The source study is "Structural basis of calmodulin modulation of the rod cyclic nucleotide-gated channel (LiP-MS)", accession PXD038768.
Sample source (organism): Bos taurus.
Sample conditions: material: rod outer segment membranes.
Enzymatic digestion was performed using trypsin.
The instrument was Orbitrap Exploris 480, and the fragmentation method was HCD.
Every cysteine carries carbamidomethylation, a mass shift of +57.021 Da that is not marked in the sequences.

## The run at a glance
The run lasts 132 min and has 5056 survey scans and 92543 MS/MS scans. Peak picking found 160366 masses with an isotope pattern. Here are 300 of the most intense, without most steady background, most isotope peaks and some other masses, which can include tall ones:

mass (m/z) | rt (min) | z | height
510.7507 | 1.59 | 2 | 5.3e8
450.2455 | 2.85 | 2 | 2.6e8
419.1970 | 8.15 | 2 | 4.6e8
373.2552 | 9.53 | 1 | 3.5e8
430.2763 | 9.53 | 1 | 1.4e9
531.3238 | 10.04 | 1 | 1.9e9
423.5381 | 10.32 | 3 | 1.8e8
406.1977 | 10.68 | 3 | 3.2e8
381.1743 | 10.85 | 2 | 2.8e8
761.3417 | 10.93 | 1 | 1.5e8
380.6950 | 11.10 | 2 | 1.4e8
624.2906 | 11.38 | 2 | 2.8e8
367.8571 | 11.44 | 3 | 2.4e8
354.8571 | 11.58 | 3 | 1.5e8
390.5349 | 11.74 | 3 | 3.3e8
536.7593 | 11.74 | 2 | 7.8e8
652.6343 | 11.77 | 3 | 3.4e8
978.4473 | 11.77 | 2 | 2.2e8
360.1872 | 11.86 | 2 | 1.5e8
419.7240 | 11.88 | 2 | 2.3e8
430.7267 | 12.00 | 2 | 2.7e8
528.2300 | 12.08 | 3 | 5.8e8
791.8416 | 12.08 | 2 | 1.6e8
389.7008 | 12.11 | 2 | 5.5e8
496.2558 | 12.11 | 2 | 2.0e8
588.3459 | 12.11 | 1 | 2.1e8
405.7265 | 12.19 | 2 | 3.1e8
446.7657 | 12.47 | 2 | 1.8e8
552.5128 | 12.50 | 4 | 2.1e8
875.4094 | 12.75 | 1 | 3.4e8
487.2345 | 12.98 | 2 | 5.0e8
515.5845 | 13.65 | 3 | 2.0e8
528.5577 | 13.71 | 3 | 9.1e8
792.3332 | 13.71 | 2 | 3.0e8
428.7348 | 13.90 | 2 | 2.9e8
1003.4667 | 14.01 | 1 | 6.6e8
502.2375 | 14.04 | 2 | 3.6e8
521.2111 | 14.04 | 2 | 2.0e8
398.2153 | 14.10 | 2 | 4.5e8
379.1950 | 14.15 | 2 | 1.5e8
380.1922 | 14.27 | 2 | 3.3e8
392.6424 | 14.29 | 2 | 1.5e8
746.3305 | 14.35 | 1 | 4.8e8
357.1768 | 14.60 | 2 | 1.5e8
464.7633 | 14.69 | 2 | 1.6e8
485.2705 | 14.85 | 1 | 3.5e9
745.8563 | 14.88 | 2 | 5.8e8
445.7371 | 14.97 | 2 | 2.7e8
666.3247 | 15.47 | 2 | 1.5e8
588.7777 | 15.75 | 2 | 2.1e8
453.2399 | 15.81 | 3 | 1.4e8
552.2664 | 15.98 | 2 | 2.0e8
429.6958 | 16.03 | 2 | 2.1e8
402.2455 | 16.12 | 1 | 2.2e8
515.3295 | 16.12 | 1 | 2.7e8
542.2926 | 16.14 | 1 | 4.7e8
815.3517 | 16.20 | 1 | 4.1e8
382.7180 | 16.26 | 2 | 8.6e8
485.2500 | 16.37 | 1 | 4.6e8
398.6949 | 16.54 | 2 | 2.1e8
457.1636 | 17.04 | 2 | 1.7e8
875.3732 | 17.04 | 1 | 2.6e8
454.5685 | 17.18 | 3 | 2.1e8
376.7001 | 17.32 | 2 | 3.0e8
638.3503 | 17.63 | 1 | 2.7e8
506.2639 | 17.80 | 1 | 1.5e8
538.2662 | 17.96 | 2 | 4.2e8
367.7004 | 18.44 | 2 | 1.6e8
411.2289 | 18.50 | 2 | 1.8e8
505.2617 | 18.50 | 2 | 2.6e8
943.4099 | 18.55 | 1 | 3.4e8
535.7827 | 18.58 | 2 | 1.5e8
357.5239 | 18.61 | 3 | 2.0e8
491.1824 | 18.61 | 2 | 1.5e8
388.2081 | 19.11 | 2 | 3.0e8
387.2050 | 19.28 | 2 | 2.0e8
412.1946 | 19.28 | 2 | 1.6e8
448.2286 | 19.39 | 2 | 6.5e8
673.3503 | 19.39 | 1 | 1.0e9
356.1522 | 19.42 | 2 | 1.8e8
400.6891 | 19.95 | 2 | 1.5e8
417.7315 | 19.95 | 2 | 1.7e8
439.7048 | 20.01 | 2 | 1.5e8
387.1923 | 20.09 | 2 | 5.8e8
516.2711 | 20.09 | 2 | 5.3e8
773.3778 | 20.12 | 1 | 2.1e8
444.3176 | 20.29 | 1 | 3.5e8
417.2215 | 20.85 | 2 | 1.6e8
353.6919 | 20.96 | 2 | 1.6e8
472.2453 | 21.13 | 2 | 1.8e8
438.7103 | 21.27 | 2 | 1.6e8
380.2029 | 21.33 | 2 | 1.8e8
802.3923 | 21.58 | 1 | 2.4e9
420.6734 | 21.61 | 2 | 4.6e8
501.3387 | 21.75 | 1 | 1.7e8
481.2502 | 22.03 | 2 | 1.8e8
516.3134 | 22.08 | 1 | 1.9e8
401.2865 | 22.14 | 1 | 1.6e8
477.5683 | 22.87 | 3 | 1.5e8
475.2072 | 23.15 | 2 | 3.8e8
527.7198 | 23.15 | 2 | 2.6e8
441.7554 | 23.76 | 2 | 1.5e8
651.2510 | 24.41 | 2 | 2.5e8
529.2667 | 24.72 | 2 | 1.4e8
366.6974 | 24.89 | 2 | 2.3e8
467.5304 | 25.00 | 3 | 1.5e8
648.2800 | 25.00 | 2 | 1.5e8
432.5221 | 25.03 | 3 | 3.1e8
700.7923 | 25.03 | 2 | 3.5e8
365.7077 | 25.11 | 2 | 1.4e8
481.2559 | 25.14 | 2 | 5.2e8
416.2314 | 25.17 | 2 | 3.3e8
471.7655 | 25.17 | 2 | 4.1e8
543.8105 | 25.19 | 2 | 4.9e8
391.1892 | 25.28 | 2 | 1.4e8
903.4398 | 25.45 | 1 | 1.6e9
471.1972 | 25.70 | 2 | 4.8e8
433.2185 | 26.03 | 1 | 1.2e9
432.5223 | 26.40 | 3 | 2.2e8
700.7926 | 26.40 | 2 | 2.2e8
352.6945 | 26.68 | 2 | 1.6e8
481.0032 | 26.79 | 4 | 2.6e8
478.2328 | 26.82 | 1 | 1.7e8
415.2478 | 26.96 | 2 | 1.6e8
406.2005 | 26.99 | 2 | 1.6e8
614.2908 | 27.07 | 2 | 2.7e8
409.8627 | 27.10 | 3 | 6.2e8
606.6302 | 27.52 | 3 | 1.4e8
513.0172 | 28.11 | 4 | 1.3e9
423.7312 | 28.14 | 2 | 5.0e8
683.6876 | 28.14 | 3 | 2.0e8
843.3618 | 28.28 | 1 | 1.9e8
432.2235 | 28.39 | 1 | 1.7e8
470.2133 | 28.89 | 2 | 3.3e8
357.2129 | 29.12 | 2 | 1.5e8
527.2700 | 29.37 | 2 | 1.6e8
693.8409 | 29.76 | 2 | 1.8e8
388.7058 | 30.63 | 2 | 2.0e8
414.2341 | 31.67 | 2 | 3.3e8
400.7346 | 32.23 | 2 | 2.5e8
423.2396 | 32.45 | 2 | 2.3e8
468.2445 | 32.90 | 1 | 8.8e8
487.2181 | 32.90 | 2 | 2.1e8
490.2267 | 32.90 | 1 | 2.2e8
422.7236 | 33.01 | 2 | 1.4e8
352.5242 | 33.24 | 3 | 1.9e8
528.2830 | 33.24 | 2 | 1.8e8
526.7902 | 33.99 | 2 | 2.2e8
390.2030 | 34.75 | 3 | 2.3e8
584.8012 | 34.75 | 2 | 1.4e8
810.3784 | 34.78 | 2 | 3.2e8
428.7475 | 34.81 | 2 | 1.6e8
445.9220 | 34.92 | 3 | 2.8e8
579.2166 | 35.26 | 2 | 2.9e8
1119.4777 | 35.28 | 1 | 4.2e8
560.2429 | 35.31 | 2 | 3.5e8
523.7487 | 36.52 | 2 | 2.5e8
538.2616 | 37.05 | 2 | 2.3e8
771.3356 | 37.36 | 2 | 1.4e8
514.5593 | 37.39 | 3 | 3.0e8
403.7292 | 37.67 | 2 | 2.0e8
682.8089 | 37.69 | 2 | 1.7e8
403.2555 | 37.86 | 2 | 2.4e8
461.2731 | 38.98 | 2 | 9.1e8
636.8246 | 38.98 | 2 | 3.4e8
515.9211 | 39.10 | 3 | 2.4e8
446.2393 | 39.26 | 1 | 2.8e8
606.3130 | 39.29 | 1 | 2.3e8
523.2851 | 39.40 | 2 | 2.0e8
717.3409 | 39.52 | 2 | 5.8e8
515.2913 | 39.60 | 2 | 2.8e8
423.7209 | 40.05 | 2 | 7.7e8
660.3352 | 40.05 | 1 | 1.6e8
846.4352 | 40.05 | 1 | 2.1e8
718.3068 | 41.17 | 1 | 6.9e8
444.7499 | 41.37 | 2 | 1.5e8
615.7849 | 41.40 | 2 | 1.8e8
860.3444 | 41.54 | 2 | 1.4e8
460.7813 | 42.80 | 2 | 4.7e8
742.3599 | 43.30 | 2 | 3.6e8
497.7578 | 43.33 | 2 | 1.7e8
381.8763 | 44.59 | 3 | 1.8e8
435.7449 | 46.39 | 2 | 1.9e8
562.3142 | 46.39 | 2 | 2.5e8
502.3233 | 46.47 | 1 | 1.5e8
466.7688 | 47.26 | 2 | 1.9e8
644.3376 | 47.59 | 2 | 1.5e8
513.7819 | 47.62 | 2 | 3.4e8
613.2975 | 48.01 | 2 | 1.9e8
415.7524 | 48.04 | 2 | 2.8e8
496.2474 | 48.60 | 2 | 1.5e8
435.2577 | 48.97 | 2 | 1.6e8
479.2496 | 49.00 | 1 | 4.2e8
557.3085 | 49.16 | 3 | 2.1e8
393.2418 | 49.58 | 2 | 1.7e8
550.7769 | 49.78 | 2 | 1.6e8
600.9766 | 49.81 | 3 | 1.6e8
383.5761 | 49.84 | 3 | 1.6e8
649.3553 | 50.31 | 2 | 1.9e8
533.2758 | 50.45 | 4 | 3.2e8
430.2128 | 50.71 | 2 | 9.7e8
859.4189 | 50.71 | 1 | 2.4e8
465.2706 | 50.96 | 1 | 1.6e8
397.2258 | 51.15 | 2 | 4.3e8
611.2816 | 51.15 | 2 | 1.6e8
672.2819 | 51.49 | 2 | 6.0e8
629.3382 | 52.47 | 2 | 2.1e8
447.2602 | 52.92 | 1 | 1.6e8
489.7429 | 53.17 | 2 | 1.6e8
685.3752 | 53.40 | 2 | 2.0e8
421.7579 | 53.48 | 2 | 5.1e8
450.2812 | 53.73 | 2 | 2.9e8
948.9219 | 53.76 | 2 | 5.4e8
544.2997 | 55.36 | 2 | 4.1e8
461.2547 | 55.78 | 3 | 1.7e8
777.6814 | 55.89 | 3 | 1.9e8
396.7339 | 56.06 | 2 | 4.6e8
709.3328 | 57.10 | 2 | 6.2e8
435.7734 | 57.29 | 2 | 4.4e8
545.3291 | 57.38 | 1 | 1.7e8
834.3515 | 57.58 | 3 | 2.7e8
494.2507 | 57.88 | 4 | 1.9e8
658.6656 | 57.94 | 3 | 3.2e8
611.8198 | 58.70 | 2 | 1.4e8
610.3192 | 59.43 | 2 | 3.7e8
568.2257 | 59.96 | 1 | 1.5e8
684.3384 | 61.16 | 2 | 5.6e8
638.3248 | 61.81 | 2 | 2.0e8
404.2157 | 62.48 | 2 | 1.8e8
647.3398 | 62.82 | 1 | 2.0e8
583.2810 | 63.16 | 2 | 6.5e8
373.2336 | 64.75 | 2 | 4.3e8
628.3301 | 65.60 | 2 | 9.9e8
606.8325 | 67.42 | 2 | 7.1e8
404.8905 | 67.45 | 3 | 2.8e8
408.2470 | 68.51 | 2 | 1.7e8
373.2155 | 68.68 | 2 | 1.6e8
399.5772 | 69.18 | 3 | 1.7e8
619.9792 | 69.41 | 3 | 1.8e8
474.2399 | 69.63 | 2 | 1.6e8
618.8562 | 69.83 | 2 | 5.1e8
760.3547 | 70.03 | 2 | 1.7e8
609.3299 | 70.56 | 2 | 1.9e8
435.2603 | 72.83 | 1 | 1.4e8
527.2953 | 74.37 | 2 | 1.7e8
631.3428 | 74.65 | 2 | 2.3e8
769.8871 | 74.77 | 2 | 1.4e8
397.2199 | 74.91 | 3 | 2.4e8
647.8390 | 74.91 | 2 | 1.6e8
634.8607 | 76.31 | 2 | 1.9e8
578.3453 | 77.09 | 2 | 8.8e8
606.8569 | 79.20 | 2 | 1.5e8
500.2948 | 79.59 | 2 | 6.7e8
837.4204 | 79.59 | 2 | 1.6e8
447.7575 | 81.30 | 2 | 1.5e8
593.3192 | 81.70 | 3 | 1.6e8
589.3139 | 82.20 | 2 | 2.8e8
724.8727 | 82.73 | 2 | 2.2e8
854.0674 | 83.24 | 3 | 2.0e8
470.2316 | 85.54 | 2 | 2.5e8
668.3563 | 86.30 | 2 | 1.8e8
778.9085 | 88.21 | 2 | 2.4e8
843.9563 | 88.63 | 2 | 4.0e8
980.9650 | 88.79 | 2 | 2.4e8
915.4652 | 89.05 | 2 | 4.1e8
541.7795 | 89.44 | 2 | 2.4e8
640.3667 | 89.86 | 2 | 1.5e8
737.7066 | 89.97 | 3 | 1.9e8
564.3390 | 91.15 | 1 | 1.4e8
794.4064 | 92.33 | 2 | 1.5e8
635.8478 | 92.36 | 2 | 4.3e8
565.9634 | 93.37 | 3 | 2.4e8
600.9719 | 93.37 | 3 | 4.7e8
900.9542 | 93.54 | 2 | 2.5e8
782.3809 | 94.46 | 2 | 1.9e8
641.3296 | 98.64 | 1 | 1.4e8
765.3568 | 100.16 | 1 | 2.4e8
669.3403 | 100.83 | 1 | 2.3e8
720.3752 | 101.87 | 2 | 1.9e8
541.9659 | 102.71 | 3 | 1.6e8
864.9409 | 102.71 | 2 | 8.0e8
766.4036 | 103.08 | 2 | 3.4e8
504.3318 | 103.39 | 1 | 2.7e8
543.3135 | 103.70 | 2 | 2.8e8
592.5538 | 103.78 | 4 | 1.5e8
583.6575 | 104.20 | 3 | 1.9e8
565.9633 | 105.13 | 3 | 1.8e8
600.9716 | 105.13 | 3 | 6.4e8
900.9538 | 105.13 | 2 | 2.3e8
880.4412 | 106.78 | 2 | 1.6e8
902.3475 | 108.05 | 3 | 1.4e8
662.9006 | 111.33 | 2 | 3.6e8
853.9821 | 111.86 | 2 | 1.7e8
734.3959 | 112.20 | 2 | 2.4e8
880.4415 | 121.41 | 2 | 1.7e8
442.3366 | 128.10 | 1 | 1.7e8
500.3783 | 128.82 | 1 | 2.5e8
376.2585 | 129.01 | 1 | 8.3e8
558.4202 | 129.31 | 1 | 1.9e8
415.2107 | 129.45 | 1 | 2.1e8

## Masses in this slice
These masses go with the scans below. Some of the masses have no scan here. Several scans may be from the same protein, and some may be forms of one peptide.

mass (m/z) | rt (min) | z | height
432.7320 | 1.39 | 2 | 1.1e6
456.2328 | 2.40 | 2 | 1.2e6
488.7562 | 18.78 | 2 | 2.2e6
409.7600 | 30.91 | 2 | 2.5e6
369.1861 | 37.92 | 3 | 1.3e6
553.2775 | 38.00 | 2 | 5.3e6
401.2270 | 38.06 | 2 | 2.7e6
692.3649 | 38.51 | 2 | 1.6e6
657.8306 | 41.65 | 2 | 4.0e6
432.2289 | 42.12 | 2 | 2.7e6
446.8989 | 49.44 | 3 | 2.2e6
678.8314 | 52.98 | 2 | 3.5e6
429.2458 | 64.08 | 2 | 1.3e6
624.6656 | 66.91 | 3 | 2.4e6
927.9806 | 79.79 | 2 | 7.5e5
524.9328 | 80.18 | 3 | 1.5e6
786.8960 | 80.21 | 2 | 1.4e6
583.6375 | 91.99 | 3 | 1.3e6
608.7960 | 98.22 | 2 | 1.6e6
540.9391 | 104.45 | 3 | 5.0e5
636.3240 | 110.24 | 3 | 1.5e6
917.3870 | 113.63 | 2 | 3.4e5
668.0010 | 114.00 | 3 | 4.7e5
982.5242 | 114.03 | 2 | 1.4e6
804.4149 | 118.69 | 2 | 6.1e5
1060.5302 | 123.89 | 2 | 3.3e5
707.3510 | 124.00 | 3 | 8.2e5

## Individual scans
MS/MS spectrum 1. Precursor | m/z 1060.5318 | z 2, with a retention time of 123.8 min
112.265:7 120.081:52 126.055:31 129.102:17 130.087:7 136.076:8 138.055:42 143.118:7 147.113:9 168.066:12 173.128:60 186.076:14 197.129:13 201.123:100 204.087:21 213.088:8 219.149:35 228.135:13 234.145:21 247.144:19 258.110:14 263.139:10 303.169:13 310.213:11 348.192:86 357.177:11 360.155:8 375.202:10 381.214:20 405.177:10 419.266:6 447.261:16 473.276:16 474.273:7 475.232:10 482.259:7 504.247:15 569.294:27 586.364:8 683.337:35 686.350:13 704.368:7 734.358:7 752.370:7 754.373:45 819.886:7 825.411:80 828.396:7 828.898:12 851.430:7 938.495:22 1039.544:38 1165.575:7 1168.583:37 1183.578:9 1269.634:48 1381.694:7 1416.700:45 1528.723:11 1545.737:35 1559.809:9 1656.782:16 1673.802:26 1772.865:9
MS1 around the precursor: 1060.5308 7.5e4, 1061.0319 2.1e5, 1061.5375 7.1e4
Candidate sequences:
1. TVFVQEFTETIAANSTFSK | 0.99
Explained peaks:
b2	201.123
b3	348.192
y8	825.411
a2	173.128
immonium F	120.081
y12	1269.634
y7	754.373
y13	1416.700
y10	1039.544
y11	1168.583
internal VF-CO	219.149
y14	1545.737
y6	683.337
y5	569.294
y15	1673.802
y9	938.495
y2	234.145
y3	381.214
internal VF	247.144
y1-H2O	129.102
y15-NH3	1656.782
b4	447.261
internal FVQE	504.247
internal QE	258.110
b6-H2O	686.350
internal VQ	228.135
y15-NH3++	828.898
internal VQE	357.177
y14-NH3	1528.723
internal QEF	405.177
internal FVQ	375.202
y16	1772.865
y1	147.113
internal VFVQ	474.273
b7	851.430
y1-NH3	130.087
y15-H2O++	828.396
y4	482.259
b6	704.368
a4	419.266

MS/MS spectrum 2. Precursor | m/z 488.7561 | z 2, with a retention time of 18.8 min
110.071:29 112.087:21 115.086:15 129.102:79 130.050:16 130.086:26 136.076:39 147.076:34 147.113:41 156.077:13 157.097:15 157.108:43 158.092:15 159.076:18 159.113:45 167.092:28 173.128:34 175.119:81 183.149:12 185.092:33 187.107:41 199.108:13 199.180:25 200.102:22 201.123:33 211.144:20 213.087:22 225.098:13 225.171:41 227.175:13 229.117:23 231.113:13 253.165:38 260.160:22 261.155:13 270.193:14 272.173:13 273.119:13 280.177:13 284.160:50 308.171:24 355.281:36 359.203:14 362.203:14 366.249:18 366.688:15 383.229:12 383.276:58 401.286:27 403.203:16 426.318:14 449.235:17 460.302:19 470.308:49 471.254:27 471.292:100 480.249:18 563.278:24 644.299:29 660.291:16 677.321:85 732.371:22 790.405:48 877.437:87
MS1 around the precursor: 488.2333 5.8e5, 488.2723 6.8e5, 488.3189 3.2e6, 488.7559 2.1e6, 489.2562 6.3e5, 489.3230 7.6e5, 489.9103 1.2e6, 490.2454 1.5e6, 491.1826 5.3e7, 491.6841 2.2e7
Candidate sequences:
1. VSINNSTNK | 0.99
Explained peaks:
y8	877.437
y6	677.321
y1-H2O	129.102
y7	790.405
a2	159.113
b2	187.107
y1	147.113
y1-NH3	130.086
y5	563.278
y4	449.235
y6-NH3	660.291
y3	362.203
y2	261.155

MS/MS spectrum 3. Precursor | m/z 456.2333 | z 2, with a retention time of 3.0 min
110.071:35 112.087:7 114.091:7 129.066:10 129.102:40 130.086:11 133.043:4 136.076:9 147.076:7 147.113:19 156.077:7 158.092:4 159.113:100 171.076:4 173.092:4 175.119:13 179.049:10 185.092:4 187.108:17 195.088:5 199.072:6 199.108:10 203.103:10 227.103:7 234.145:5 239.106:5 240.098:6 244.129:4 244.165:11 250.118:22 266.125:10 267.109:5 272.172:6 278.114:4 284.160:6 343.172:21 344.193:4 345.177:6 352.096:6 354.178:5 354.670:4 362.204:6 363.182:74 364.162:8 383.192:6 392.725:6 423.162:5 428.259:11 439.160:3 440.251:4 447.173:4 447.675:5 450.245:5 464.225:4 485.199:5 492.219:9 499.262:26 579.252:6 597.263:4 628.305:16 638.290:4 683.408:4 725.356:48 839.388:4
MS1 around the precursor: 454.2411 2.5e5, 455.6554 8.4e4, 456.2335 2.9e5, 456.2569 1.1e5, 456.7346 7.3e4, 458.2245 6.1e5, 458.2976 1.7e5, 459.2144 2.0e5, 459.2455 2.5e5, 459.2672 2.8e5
Candidate sequences:
1. SVPEHQSK | 0.99
Explained peaks:
a2	159.113
y6++	363.182
y6	725.356
y1-H2O	129.102
immonium H	110.071
y4	499.262
y1	147.113
b2	187.108
y5	628.305
y1-NH3	130.086
internal PE-CO	199.108
internal HQ	266.125
internal PEHQ	492.219
internal PEH	364.162
internal PE	227.103
y3	362.204
y3-NH3	345.177
internal PEHQS	579.252
b3	284.160
y6-H2O++	354.178
y2	234.145
internal EH	267.109
y6-NH3++	354.670
y3-H2O	344.193

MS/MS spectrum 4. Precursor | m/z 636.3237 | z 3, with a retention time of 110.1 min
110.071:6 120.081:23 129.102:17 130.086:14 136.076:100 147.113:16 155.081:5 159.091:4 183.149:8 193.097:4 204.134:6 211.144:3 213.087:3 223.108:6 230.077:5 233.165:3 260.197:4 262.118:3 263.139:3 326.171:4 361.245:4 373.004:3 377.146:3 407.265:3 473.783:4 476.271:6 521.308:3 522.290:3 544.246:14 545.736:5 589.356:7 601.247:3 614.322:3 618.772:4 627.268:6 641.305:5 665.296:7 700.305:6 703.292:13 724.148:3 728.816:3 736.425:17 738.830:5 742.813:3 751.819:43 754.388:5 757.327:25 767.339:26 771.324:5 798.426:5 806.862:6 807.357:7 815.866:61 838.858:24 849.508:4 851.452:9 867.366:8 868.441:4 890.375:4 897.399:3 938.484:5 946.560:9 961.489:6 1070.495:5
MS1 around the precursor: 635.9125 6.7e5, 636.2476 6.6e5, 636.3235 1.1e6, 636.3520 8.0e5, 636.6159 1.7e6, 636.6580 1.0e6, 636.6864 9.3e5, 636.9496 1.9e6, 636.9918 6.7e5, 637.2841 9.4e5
Candidate sequences:
1. LNEHFLNTSDFLDTIK | 0.99
Explained peaks:
b14-NH3++	815.866
immonium F	120.081
y1-H2O	129.102
y6	736.425
y1	147.113
y1-NH3	130.086
y7	851.452
y5	589.356
y4	476.271
immonium H	110.071
y8	938.484
b5	641.305
b6	754.388
y2	260.197
y3	361.245
Probable second peptide in the scan: KHSQFIGYPITLFVEK/3 at m/z 636.35, with y4 522.290, b7 798.426, y7 849.508, y8 946.560, b8 961.489

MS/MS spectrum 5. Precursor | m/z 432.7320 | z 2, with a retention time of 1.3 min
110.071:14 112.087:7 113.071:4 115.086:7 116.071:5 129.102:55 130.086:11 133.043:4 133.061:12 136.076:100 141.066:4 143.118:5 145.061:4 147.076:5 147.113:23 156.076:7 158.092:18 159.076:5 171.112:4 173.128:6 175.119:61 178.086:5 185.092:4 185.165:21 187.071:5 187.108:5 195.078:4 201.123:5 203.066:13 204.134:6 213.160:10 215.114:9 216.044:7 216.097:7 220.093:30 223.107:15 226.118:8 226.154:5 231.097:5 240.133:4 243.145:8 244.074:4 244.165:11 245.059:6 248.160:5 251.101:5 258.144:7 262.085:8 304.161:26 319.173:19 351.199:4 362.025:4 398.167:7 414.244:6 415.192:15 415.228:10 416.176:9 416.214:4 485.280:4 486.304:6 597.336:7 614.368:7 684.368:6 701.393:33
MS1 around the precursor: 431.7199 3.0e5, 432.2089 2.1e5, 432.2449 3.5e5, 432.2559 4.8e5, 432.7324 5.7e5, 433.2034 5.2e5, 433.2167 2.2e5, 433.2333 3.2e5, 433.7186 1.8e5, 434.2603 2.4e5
Candidate sequences:
1. YSQNKPK | 0.95
Explained peaks:
immonium Y	136.076
y1-H2O	129.102
y6	701.393
y1	147.113
a2	223.107
y2	244.165
y1-NH3	130.086
y5-NH3	597.336
y5	614.368
y4	486.304
y6-NH3	684.368
b2	251.101
y2-H2O	226.154
y6++	351.199

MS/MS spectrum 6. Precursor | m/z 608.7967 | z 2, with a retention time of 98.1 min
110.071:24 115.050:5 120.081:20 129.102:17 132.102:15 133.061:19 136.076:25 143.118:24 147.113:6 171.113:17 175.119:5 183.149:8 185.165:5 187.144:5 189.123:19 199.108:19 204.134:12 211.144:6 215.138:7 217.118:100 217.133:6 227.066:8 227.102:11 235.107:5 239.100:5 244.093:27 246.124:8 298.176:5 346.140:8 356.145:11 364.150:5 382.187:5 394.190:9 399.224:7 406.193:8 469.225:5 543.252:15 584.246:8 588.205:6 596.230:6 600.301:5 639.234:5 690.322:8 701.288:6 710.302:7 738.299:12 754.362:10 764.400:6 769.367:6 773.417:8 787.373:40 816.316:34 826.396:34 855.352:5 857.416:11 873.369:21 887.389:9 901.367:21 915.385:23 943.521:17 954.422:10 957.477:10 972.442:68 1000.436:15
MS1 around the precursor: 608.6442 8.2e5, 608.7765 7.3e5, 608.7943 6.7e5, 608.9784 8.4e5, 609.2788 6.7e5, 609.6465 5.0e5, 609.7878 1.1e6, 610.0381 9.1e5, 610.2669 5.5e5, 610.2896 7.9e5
Candidate sequences:
1. YGHDDLDVIGL | 0.99
Explained peaks:
b7	816.316
immonium Y	136.076
immonium H	110.071
b8	915.385
y2	189.123
y2-H2O	171.113
y1	132.102
b10++	543.252
a8	887.389
b5	588.205
b6	701.288

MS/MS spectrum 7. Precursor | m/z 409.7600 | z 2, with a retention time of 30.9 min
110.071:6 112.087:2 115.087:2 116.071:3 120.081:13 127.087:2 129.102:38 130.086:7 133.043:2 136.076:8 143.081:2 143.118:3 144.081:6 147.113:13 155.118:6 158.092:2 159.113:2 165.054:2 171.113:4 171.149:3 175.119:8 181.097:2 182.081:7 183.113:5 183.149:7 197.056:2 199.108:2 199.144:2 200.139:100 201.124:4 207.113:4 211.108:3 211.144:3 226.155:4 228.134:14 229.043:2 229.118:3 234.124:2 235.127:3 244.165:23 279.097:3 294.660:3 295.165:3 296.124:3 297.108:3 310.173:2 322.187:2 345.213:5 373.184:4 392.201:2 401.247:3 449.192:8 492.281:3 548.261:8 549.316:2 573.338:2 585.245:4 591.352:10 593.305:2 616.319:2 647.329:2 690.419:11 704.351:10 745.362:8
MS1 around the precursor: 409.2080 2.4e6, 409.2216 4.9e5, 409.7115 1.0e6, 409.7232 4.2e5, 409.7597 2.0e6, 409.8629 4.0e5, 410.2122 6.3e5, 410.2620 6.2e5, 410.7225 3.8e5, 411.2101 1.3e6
Candidate sequences:
1. KVVFTPK | 0.99
Explained peaks:
y1-H2O	129.102
y2	244.165
immonium F	120.081
y1	147.113
y6	690.419
y5	591.352
y1-NH3	130.086
y3	345.213
y2-H2O	226.155
b2-NH3	211.144
y4	492.281
prec-NH3++	401.247
y5-H2O	573.338

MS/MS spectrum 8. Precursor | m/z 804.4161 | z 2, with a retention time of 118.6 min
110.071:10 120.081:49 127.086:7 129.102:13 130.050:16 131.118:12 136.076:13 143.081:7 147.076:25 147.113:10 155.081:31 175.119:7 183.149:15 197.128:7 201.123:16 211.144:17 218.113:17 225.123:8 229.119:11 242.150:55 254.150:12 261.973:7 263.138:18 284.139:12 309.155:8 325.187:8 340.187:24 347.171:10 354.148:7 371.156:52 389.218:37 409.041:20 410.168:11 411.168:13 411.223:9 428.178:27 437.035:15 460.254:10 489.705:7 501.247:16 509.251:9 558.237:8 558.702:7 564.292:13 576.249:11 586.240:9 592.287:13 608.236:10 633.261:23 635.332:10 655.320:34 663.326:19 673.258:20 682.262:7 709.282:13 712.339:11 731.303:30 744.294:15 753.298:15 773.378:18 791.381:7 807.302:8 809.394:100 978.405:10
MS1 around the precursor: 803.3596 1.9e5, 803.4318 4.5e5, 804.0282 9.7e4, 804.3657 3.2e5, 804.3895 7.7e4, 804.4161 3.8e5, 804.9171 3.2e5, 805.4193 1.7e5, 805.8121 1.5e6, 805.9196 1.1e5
Candidate sequences:
1. IQFAPLEPGPGPWAQ | 0.99
Explained peaks:
y8	809.394
b2	242.150
immonium F	120.081
b3	389.218
y6	655.320
y1	147.076
internal PLE	340.187
y2	218.113
y1-NH3	130.050
y4	501.247
internal PGPGPW	592.287
y7	712.339
b4	460.254
internal QFA	347.171
internal PGPWA	509.251
internal APLE	411.223
internal PGPG	309.155
b2-NH3	225.123

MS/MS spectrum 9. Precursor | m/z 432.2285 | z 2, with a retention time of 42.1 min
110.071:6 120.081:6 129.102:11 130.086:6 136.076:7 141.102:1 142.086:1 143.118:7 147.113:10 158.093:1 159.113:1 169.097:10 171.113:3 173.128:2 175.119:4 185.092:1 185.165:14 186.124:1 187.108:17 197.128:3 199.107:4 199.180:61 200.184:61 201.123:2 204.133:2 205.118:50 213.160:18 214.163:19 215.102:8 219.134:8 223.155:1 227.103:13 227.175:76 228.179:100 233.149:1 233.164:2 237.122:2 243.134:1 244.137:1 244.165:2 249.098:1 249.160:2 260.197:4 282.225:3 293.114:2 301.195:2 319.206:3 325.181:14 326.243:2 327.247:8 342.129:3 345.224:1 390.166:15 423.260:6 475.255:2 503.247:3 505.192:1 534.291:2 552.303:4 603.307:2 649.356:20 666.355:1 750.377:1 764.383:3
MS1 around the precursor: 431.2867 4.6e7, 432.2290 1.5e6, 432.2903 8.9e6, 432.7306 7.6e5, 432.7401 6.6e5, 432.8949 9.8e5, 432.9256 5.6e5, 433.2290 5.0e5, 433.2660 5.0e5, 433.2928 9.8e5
Candidate sequences:
1. VDPEYLK | 0.95
Explained peaks:
y5	649.356
a2	187.108
y5++	325.181
y1-H2O	129.102
y1	147.113
b2	215.102
immonium Y	136.076
y3	423.260
y1-NH3	130.086
y4	552.303
y2	260.197
y6	764.383
y4-H2O	534.291

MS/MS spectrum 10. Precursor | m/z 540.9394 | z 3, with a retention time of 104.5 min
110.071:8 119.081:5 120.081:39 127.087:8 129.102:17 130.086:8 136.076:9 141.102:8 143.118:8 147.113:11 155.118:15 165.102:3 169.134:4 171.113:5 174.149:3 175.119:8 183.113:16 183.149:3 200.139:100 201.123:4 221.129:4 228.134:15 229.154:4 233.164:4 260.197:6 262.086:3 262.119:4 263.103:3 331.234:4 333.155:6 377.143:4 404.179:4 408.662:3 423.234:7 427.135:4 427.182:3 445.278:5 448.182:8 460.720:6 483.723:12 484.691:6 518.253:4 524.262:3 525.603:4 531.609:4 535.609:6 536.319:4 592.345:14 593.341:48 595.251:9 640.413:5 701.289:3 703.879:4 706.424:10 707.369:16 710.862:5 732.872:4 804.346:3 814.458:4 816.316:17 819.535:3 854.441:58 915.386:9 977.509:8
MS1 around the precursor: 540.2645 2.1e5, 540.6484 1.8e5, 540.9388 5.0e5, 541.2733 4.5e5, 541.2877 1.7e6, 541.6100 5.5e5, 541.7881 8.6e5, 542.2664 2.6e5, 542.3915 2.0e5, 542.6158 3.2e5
Compared with scan 6, this peptide measures about 404.22 Da heavier. Shared peaks include scan 6's b6, b7 and b8. Moved by the same mass: that scan's y1 to 536.319 (y4 here), y2 to 593.341 (y5 here).
Candidate sequences:
1. YGHDDLDVIGLTFR | 0.99
Explained peaks:
y5	593.341
immonium F	120.081
b7	816.316
y6	706.424
b8	915.386
immonium Y	136.076
y1	175.119
immonium H	110.071
y3	423.234
y4	536.319
b7++	408.662
b6	701.289

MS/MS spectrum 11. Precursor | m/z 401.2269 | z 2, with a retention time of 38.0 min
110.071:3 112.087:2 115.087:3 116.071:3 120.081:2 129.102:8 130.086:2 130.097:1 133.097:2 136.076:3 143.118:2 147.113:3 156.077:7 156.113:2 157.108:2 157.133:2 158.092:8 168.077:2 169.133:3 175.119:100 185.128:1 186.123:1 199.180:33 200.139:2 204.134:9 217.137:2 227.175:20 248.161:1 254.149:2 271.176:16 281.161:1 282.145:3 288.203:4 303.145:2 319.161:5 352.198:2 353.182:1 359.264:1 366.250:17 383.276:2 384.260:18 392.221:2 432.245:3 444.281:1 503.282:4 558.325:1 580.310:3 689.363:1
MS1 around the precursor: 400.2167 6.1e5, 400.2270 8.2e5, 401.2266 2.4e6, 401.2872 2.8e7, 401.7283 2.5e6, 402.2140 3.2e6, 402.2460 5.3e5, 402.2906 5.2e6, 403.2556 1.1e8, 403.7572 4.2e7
Candidate sequences:
1. QGLALDGK | 0.99
Explained peaks:
a3	271.176
y2	204.134
a2	158.092
y1-H2O	129.102
y3	319.161
y5	503.282
b3-NH3	282.145
y1	147.113
y4	432.245
b6-H2O	580.310
prec-H2O++	392.221
b4-H2O	352.198
b2-H2O	168.077
y1-NH3	130.086
y2-H2O	186.123
b3-H2O	281.161
b4-NH3	353.182

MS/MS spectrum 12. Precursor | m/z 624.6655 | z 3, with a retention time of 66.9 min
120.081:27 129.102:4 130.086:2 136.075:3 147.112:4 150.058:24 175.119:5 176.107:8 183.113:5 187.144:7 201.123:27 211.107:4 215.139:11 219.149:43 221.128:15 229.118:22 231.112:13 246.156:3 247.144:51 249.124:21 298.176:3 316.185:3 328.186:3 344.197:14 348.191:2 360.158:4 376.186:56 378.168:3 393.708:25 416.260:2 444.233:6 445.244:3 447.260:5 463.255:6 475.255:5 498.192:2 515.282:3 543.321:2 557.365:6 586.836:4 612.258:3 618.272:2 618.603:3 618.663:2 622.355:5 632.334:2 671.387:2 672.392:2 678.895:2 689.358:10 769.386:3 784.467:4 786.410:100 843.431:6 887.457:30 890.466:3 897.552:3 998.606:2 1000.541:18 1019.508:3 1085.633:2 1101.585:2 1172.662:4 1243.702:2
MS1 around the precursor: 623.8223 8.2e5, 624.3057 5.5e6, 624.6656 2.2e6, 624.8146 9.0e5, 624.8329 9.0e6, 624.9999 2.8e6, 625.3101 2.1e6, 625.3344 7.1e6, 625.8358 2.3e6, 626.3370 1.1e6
Candidate sequences:
1. QGDTNLASSTILRPGVDK | 0.90
Explained peaks:
y12++	622.355
y7	784.467
y1-H2O	129.102
y11	1172.662
y1	147.112
y11++	586.836
b6-NH3	612.258
y8	897.552
y5	515.282
prec-H2O+++	618.663
y12	1243.702
y13++	678.895
y1-NH3	130.086
y9	998.606
y10	1085.633
y10++	543.321
y6	671.387
b5-H2O	498.192

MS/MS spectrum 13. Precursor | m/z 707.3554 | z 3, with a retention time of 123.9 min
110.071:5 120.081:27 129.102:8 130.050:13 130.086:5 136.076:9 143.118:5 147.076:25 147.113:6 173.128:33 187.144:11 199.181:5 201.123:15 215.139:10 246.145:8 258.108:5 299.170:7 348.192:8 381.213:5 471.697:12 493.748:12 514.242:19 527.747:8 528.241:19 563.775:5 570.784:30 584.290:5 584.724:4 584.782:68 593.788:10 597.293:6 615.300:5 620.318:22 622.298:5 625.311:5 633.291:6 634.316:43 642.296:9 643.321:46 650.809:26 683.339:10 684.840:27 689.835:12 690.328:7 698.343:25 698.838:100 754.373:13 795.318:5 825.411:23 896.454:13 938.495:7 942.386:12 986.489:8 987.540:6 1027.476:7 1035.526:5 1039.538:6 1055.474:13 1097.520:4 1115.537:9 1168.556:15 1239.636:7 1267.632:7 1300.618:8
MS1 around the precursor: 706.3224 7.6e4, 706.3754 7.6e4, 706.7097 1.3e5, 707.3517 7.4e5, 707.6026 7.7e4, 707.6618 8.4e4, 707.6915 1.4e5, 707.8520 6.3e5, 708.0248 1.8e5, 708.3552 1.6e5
The same neutral mass as scan 1, at another charge and at about the same time. Shared peaks include that scan's b3, y1, y3, y6, y7, y8, y9 and y10.
Candidate sequences:
1. TVFVQEFTETIAANSTFSK | 0.99
Explained peaks:
a2	173.128
immonium F	120.081
y8	825.411
b2	201.123
y7	754.373
y6	683.339
y1-H2O	129.102
b3	348.192
y9	938.495
y10	1039.538
y1	147.113
y3	381.213
y1-NH3	130.086

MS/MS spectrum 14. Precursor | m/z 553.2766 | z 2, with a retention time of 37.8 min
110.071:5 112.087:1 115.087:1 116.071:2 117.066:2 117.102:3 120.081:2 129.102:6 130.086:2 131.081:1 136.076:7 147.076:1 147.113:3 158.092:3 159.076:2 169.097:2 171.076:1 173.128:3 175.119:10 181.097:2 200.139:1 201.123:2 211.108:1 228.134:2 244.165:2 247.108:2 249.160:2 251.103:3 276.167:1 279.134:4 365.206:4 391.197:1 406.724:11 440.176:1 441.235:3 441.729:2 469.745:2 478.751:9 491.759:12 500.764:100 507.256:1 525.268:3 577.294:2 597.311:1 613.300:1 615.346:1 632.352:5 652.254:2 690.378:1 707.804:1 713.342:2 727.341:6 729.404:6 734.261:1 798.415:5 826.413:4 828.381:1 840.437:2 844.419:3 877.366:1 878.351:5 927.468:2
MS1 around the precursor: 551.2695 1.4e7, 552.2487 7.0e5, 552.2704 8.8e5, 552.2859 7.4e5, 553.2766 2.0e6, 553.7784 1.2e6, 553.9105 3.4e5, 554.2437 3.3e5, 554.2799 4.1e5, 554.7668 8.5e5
Candidate sequences:
1. SAEQITDSVR | 0.90
Explained peaks:
y9-H2O++	500.764
y1	175.119
y1-NH3	158.092
y5	577.294
b2	159.076
y6	690.378
immonium R-NH3	112.087
a2	131.081

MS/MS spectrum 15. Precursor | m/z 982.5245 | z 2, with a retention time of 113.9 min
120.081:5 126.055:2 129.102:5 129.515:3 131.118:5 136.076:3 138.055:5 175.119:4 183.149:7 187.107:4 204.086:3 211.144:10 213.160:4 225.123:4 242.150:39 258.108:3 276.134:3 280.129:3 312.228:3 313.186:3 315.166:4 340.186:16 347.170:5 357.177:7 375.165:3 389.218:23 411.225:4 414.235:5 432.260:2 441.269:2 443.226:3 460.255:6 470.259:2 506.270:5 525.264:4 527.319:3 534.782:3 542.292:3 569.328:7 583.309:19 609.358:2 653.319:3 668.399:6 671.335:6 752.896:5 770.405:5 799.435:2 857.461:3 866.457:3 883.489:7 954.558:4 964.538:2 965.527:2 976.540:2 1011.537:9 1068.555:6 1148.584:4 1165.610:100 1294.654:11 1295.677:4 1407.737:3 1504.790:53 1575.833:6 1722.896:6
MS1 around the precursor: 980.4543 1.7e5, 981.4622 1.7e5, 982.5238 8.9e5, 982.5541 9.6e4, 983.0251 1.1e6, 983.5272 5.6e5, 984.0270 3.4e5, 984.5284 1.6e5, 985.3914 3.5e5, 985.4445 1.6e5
Compared with scan 8, this peptide measures about 356.22 Da heavier. Recurring here: that scan's b2, b3 and b4. Moved by the same mass: scan 8's y4 to 857.461 (y7 here), y6 to 1011.537 (y9 here), y7 to 1068.555 (y10 here), y8 to 1165.610 (y11 here).
Candidate sequences:
1. IQFAPLEPGPGPWAQTVR | 0.99
Explained peaks:
y11	1165.610
y14	1504.790
b2	242.150
b3	389.218
y11++	583.309
internal PLE	340.186
y12	1294.654
internal PL	211.144
y9	1011.537
internal PL-CO	183.149
y10	1068.555
b4	460.255
y15	1575.833
y16	1722.896
y9++	506.270
y14++	752.896
immonium F	120.081
internal QFA	347.170
internal APLE	411.225
y1	175.119
y11-NH3	1148.584
b2-NH3	225.123
y13	1407.737
y7	857.461
internal QF	276.134
b4-NH3	443.226
y10++	534.782
b7	799.435
a4	432.260

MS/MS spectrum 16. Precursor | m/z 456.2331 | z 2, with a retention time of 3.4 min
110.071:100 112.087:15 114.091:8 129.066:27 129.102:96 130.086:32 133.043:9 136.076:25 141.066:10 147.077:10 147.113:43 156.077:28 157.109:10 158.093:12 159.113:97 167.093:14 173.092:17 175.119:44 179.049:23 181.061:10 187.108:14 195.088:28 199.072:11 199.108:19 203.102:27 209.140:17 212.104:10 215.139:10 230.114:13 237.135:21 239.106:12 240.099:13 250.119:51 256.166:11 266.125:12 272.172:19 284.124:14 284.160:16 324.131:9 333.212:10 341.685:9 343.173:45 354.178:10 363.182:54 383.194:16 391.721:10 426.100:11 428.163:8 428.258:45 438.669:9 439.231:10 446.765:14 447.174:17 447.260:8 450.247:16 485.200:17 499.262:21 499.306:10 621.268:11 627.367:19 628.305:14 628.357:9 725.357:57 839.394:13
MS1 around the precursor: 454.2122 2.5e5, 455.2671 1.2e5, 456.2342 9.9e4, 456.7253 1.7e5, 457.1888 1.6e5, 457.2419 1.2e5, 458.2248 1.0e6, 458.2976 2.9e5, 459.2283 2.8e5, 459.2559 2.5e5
Same precursor as scan 3 and at about the same time. Shared peaks include that scan's b2, b3, y1, y4, y5, y6 and y6++.
Candidate sequences:
1. SVPEHQSK | 0.95
Explained peaks:
immonium H	110.071
a2	159.113
y1-H2O	129.102
y6	725.357
y6++	363.182
y1	147.113
y1-NH3	130.086
y4	499.262
b3	284.160
y5	628.305
b2	187.108
a3	256.166
y6-H2O++	354.178

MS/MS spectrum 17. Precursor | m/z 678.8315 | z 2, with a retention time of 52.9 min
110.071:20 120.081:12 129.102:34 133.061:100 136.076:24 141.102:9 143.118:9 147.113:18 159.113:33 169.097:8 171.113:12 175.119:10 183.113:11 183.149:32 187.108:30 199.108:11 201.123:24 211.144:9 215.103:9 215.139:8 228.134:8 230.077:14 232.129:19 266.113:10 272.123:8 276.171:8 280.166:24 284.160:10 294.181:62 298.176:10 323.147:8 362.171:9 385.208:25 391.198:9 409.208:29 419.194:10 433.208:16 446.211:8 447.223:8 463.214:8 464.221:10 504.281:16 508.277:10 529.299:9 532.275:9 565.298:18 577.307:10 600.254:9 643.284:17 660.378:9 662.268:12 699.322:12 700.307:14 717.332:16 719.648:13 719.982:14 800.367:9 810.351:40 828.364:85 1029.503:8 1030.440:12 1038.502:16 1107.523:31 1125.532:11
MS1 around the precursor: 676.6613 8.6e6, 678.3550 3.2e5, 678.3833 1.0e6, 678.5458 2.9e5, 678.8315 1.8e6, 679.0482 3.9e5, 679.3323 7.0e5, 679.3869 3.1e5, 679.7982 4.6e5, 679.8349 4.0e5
Candidate sequences:
1. EVNYHGQPISVN | 0.99
Explained peaks:
y1	133.061
b7	828.364
b7-H2O	810.351
b10-H2O	1107.523
a2	201.123
internal PIS-H2O	280.166
immonium Y	136.076
immonium H	110.071
y2	232.129
b5	643.284
b9	1038.502
b6	700.307
b10	1125.532
internal PIS	298.176
a7	800.367
y5	529.299
y2-NH3	215.103
b8++	463.214
internal HGQ	323.147

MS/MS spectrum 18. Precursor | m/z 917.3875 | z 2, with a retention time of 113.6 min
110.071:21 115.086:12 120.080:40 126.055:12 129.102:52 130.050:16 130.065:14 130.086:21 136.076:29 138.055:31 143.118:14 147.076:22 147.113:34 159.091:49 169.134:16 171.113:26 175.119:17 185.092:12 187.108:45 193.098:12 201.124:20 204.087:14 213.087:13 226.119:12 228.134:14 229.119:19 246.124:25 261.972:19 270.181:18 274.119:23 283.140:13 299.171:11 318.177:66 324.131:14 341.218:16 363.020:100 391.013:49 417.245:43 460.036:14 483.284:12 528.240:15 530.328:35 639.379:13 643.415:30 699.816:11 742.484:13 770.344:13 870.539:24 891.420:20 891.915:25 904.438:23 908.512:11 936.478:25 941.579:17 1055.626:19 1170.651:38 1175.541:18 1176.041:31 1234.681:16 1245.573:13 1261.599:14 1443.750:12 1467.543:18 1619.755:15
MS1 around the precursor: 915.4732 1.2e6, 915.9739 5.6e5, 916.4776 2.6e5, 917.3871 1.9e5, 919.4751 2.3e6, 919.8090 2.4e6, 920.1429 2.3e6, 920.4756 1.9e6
Candidate sequences: unidentified

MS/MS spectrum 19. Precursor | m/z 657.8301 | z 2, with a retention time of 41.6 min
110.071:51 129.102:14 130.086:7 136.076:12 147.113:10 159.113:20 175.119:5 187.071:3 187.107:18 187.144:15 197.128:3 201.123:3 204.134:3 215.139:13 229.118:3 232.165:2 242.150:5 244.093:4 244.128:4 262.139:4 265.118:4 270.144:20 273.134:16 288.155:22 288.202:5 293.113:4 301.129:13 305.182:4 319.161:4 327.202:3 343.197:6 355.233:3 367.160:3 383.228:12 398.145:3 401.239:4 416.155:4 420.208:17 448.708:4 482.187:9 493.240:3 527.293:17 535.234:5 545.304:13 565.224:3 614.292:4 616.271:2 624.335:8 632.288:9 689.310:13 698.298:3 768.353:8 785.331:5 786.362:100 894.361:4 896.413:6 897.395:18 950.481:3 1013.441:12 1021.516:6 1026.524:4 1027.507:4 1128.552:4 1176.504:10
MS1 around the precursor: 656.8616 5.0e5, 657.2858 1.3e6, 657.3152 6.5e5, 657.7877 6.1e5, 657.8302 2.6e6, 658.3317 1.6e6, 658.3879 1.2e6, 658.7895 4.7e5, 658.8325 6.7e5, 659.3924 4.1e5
Candidate sequences:
1. SVTLQPGPDDTGK | 0.99
Explained peaks:
y8	786.362
b3	288.155
a2	159.113
b3-H2O	270.144
b2	187.107
y9-NH3	897.395
y4	420.208
internal TL-CO	187.144
y1-H2O	129.102
y7	689.310
internal TL	215.139
b4-H2O	383.228
y1	147.113
internal PGPDD	482.187
y6	632.288
y8-H2O	768.353
y1-NH3	130.086
internal TLQ	343.197
y9-H2O	896.413
y5	535.234
internal LQ	242.150
y9-H2O++	448.708
y11	1128.552
y10	1027.507
y3	305.182
b4	401.239
internal PGPD	367.160
y2	204.134
internal TL-H2O	197.128
internal VT	201.123

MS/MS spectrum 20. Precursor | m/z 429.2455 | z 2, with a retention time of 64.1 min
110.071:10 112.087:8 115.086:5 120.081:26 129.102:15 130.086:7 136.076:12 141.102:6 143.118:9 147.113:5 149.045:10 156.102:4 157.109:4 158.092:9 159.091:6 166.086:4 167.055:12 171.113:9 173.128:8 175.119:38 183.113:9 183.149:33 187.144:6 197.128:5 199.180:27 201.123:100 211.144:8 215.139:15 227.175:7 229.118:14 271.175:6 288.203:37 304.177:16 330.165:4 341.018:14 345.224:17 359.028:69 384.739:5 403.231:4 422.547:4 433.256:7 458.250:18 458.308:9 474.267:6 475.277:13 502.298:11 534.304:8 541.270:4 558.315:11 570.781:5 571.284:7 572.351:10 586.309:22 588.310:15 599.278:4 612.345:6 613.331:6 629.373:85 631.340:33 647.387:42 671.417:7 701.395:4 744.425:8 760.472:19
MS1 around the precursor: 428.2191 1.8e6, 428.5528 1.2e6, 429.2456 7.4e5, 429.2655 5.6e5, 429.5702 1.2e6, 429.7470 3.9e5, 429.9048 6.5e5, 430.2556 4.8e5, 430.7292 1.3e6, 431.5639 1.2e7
Candidate sequences:
1. DLGNIGLR | 0.99
Explained peaks:
a2	201.123
y6	629.373
y1	175.119
y2	288.203
y3	345.224
b2	229.118
y5	572.351
y1-NH3	158.092
y4	458.308
immonium R-NH3	112.087
y6-NH3	612.345
y2-NH3	271.175
y1-H2O	157.109

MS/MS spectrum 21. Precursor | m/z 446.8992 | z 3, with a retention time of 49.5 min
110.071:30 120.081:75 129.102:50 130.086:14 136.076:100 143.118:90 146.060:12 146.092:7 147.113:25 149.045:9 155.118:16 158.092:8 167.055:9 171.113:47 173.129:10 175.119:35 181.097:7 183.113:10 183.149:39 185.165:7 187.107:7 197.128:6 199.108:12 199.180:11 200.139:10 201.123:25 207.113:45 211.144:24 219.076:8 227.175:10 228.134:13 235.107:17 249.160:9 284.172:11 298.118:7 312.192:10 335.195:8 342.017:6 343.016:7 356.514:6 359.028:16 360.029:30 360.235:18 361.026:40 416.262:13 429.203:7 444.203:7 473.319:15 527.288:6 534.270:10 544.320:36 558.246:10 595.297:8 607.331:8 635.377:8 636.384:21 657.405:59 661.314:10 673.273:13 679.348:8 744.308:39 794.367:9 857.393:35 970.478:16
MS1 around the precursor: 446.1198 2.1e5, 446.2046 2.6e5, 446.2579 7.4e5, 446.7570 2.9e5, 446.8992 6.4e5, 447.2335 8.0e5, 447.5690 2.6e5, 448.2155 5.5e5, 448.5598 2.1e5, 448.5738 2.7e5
Candidate sequences:
1. AVTPLLADNCHK | 0.99
Explained peaks:
a2	143.118
y1-H2O	129.102
b2	171.113
y6	744.308
y7	857.393
immonium H	110.071
y1	147.113
y8	970.478
y1-NH3	130.086
y5	673.273
y2	284.172
y4	558.246
y9++	534.270
internal TPL	312.192
y3	444.203
y7++	429.203
y9+++	356.514

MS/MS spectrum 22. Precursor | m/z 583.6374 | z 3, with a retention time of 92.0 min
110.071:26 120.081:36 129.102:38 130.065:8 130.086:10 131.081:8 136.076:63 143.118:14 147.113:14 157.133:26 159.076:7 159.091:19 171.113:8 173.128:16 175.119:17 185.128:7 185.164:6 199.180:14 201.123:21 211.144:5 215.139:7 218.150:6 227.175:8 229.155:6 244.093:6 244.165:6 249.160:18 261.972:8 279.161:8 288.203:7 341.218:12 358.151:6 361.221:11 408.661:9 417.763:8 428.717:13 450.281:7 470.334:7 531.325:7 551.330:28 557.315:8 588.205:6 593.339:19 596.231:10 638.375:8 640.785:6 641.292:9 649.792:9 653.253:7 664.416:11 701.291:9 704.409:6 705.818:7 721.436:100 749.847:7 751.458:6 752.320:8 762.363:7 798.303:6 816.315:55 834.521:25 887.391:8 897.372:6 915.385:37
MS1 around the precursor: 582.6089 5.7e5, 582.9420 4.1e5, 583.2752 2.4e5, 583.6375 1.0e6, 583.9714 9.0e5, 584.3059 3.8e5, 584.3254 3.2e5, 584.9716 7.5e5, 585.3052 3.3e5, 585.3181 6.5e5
Compared with scan 10, this peptide measures about 128.09 Da heavier. Recurring here: that scan's b6, b7, b7++ and b8. Shifted by that mass: that scan's y3 to 551.330 (y4 here), y4 to 664.416 (y5 here), y5 to 721.436 (y6 here), y6 to 834.521 (y7 here).
Candidate sequences:
1. YGHDDLDVIGLTFRK | 0.99
Explained peaks:
y6	721.436
immonium Y	136.076
b7	816.315
y1-H2O	129.102
b8	915.385
immonium F	120.081
y4	551.330
immonium H	110.071
y7	834.521
y1	147.113
internal IG-CO	143.118
y6++	361.221
y5	664.416
y1-NH3	130.086
b7++	408.661
b6	701.291
internal IG	171.113
y7++	417.763
a8	887.391
internal LT	215.139
y3	450.281
b3	358.151
y6-NH3	704.409
b7-H2O	798.303
b8-H2O	897.372
b5	588.205

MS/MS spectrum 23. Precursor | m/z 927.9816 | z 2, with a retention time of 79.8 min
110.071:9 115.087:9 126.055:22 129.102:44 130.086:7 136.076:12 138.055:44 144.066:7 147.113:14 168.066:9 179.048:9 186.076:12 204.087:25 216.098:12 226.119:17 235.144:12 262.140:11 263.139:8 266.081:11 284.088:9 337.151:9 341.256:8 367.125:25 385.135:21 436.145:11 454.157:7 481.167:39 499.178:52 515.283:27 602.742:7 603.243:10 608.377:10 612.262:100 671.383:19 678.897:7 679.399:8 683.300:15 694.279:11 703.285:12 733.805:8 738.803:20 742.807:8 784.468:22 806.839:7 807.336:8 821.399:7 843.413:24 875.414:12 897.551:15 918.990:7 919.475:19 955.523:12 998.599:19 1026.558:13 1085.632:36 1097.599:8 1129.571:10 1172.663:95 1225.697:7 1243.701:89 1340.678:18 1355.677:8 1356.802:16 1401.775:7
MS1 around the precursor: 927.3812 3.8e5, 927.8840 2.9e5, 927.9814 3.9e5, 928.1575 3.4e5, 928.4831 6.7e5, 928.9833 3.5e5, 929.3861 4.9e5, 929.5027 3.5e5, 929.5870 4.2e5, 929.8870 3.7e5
Against scan 12, the neutral mass is about 17.03 Da lighter. The peaks in common include that scan's y6, y7, y8, y9, y10, y11, y12 and y13++.
Candidate sequences:
1. (-17.03)-QGDTNLASSTILRPGVDK | 0.99
Explained peaks:
b6	612.262
y11	1172.663
y12	1243.701
b5	499.178
y1-H2O	129.102
b5-H2O	481.167
y10	1085.632
y5	515.283
b4-H2O	367.125
y7	784.468
b4	385.135
y9	998.599
y6	671.383
prec-NH3++	919.475
b13	1340.678
y8	897.551
b7	683.300
y1	147.113
internal TN	216.098
y2	262.140
b3	284.088
y13++ isotope	679.399
y12-H2O	1225.697
y13++	678.897
y1-NH3	130.086

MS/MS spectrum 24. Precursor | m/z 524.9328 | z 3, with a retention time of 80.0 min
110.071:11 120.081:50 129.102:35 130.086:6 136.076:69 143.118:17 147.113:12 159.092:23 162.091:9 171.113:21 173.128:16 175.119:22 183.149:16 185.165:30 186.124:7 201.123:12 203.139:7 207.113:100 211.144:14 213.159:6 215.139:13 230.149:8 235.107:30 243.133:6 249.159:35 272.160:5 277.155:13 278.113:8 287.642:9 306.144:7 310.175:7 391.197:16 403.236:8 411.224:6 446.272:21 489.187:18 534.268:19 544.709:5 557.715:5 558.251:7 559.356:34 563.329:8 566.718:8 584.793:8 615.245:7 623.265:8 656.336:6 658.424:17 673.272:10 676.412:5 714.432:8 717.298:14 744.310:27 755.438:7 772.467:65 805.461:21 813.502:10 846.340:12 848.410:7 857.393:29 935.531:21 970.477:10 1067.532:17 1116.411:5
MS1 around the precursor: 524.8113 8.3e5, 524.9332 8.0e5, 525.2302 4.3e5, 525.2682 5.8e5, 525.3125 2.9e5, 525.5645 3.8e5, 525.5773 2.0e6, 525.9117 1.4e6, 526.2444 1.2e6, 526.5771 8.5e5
Relative to scan 21, this peptide measures about 234.10 Da heavier. Recurring here: scan 21's y1, y5, y6, y7, y8 and y9++.
Candidate sequences:
1. SFAVTPLLADNCHK | 0.99
Explained peaks:
a2	207.113
immonium F	120.081
y1-H2O	129.102
b2	235.107
y7	857.393
y6	744.310
y9++	534.268
y9	1067.532
y1	147.113
immonium H	110.071
y8	970.477
y5	673.272
y10++	584.793
b3	306.144
y1-NH3	130.086
internal AVT	272.160
Probable second peptide in the scan: IYNVIGTLR/2 at m/z 524.81, with y1 175.119, b2 277.155, b3 391.197, y4 446.272, y5 559.356, y6 658.424, y7 772.467, y8 935.531

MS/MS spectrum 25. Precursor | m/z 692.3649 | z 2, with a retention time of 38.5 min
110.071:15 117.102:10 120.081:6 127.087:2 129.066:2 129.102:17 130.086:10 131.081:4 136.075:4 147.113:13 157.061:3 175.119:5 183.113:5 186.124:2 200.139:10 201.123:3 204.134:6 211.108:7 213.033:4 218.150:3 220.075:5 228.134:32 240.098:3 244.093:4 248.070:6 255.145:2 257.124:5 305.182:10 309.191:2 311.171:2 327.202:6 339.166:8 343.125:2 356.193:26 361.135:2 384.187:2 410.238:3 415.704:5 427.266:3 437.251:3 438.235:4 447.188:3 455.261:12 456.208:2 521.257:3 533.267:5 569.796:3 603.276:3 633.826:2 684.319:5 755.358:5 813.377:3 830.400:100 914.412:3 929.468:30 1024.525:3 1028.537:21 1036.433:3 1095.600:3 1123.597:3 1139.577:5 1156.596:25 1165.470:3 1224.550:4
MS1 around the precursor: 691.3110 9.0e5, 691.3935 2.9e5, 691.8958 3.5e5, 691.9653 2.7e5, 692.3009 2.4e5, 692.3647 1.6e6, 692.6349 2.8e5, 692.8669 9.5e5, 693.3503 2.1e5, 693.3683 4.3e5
Candidate sequences:
1. VQQVVPAESSSPR | 0.99
Explained peaks:
y8	830.400
b2	228.134
y9	929.468
b3	356.193
y11	1156.596
y10	1028.537
b4	455.261
a2	200.139
b3-NH3	339.166
b2-NH3	211.108
internal QVV	327.202
y1	175.119
y5	533.267
y8++	415.704
internal QQ	257.124
y11-NH3	1139.577
b4-NH3	438.235
y8-NH3	813.377
a4	427.266
b4-H2O	437.251
y11-H2O++	569.796
y2-NH3	255.145
y12-H2O++	633.826

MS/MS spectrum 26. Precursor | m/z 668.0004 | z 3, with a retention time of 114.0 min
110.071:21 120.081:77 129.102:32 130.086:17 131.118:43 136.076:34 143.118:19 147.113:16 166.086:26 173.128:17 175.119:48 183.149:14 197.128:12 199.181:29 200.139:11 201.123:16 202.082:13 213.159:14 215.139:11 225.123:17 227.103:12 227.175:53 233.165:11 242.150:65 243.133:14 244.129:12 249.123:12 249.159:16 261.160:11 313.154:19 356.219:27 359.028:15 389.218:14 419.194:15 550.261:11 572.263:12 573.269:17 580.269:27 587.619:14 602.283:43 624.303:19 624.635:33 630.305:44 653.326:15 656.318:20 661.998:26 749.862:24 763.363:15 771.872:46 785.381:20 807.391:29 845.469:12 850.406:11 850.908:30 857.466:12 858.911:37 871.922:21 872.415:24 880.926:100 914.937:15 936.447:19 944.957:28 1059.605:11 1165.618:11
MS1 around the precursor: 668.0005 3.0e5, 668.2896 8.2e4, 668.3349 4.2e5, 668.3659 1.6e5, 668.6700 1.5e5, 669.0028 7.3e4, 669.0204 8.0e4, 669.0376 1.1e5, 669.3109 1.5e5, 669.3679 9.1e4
Candidate sequences:
1. IQFAPLEPGPGPWAQTVR + a calcium ion in place of two protons (+37.947 Da) (site open) | 0.40
Explained peaks:
y16++	880.926
immonium F	120.081
b2	242.150
y1	175.119
y14++	771.872
y17+++	630.305
y15++	807.391
y17++	944.957
prec-H2O+++	661.998
y16-NH3++	872.415
y16-H2O++	871.922
y17-NH3++	936.447
b2-NH3	225.123
y14-NH3++	763.363
y16+++	587.619
b3	389.218
y7	857.466
y11	1165.618

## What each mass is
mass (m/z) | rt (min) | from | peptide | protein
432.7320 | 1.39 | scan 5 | YSQNKPK | APOO
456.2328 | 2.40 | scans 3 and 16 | SVPEHQSK | APOO
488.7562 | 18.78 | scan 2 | VSINNSTNK | ARR3
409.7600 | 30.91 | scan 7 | KVVFTPK | IDH2
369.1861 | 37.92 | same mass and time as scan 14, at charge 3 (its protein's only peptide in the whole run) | SAEQITDSVR | SCO2 (rests on one peptide)
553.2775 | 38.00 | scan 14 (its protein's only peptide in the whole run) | SAEQITDSVR | SCO2 (rests on one peptide)
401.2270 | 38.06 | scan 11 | QGLALDGK | ARR3
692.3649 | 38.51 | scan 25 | VQQVVPAESSSPR | ARR3
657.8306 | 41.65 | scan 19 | SVTLQPGPDDTGK | ARR3
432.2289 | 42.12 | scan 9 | VDPEYLK | ARR3 (or a close relative)
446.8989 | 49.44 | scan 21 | AVTPLLADNCHK | ARR3
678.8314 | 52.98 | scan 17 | EVNYHGQPISVN | ARR3
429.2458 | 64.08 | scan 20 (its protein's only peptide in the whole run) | DLGNIGLR | SMIM8 (rests on one peptide)
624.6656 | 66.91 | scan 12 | QGDTNLASSTILRPGVDK | ARR3
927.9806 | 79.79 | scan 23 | (-17.03)-QGDTNLASSTILRPGVDK | ARR3
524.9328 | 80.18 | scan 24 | SFAVTPLLADNCHK | ARR3
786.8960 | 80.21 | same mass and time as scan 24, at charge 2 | SFAVTPLLADNCHK | ARR3
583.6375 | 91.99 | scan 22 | YGHDDLDVIGLTFRK | ARR3
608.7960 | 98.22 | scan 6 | YGHDDLDVIGL | ARR3
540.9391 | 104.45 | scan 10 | YGHDDLDVIGLTFR | ARR3
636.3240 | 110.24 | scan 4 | LNEHFLNTSDFLDTIK | IDH2
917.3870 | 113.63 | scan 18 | unknown | -
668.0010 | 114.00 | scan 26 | IQFAPLEPGPGPWAQTVR with a calcium ion in place of two protons (+37.947 Da); the site is not settled (only a guess) | a variant or close relative of ARR3, if the peptide is right
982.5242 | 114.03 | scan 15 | IQFAPLEPGPGPWAQTVR | a variant or close relative of ARR3
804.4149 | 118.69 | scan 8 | IQFAPLEPGPGPWAQ | a variant or close relative of ARR3
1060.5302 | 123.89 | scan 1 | TVFVQEFTETIAANSTFSK | ARR3
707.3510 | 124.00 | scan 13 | TVFVQEFTETIAANSTFSK | ARR3

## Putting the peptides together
- Scans 1, 2, 6, 8, 9, 10, 11, 12, 13, 15, 17, 19, 21, 22, 23, 24 and 25: 15 peptides of Arrestin-C (ARR3, Q9N0H5) or of its close relatives. Scan 26 may belong here too.
- Scans 3, 5 and 16: 2 peptides of MICOS complex subunit MIC26 (APOO, Q148H0). These scans cover residues 44-51 and 82-88 of its 198 residues.
- Scans 4 and 7: 2 peptides of Isocitrate dehydrogenase [NADP], mitochondrial (IDH2, Q04467). These scans cover residues 193-199 and 427-442 of its 452 residues.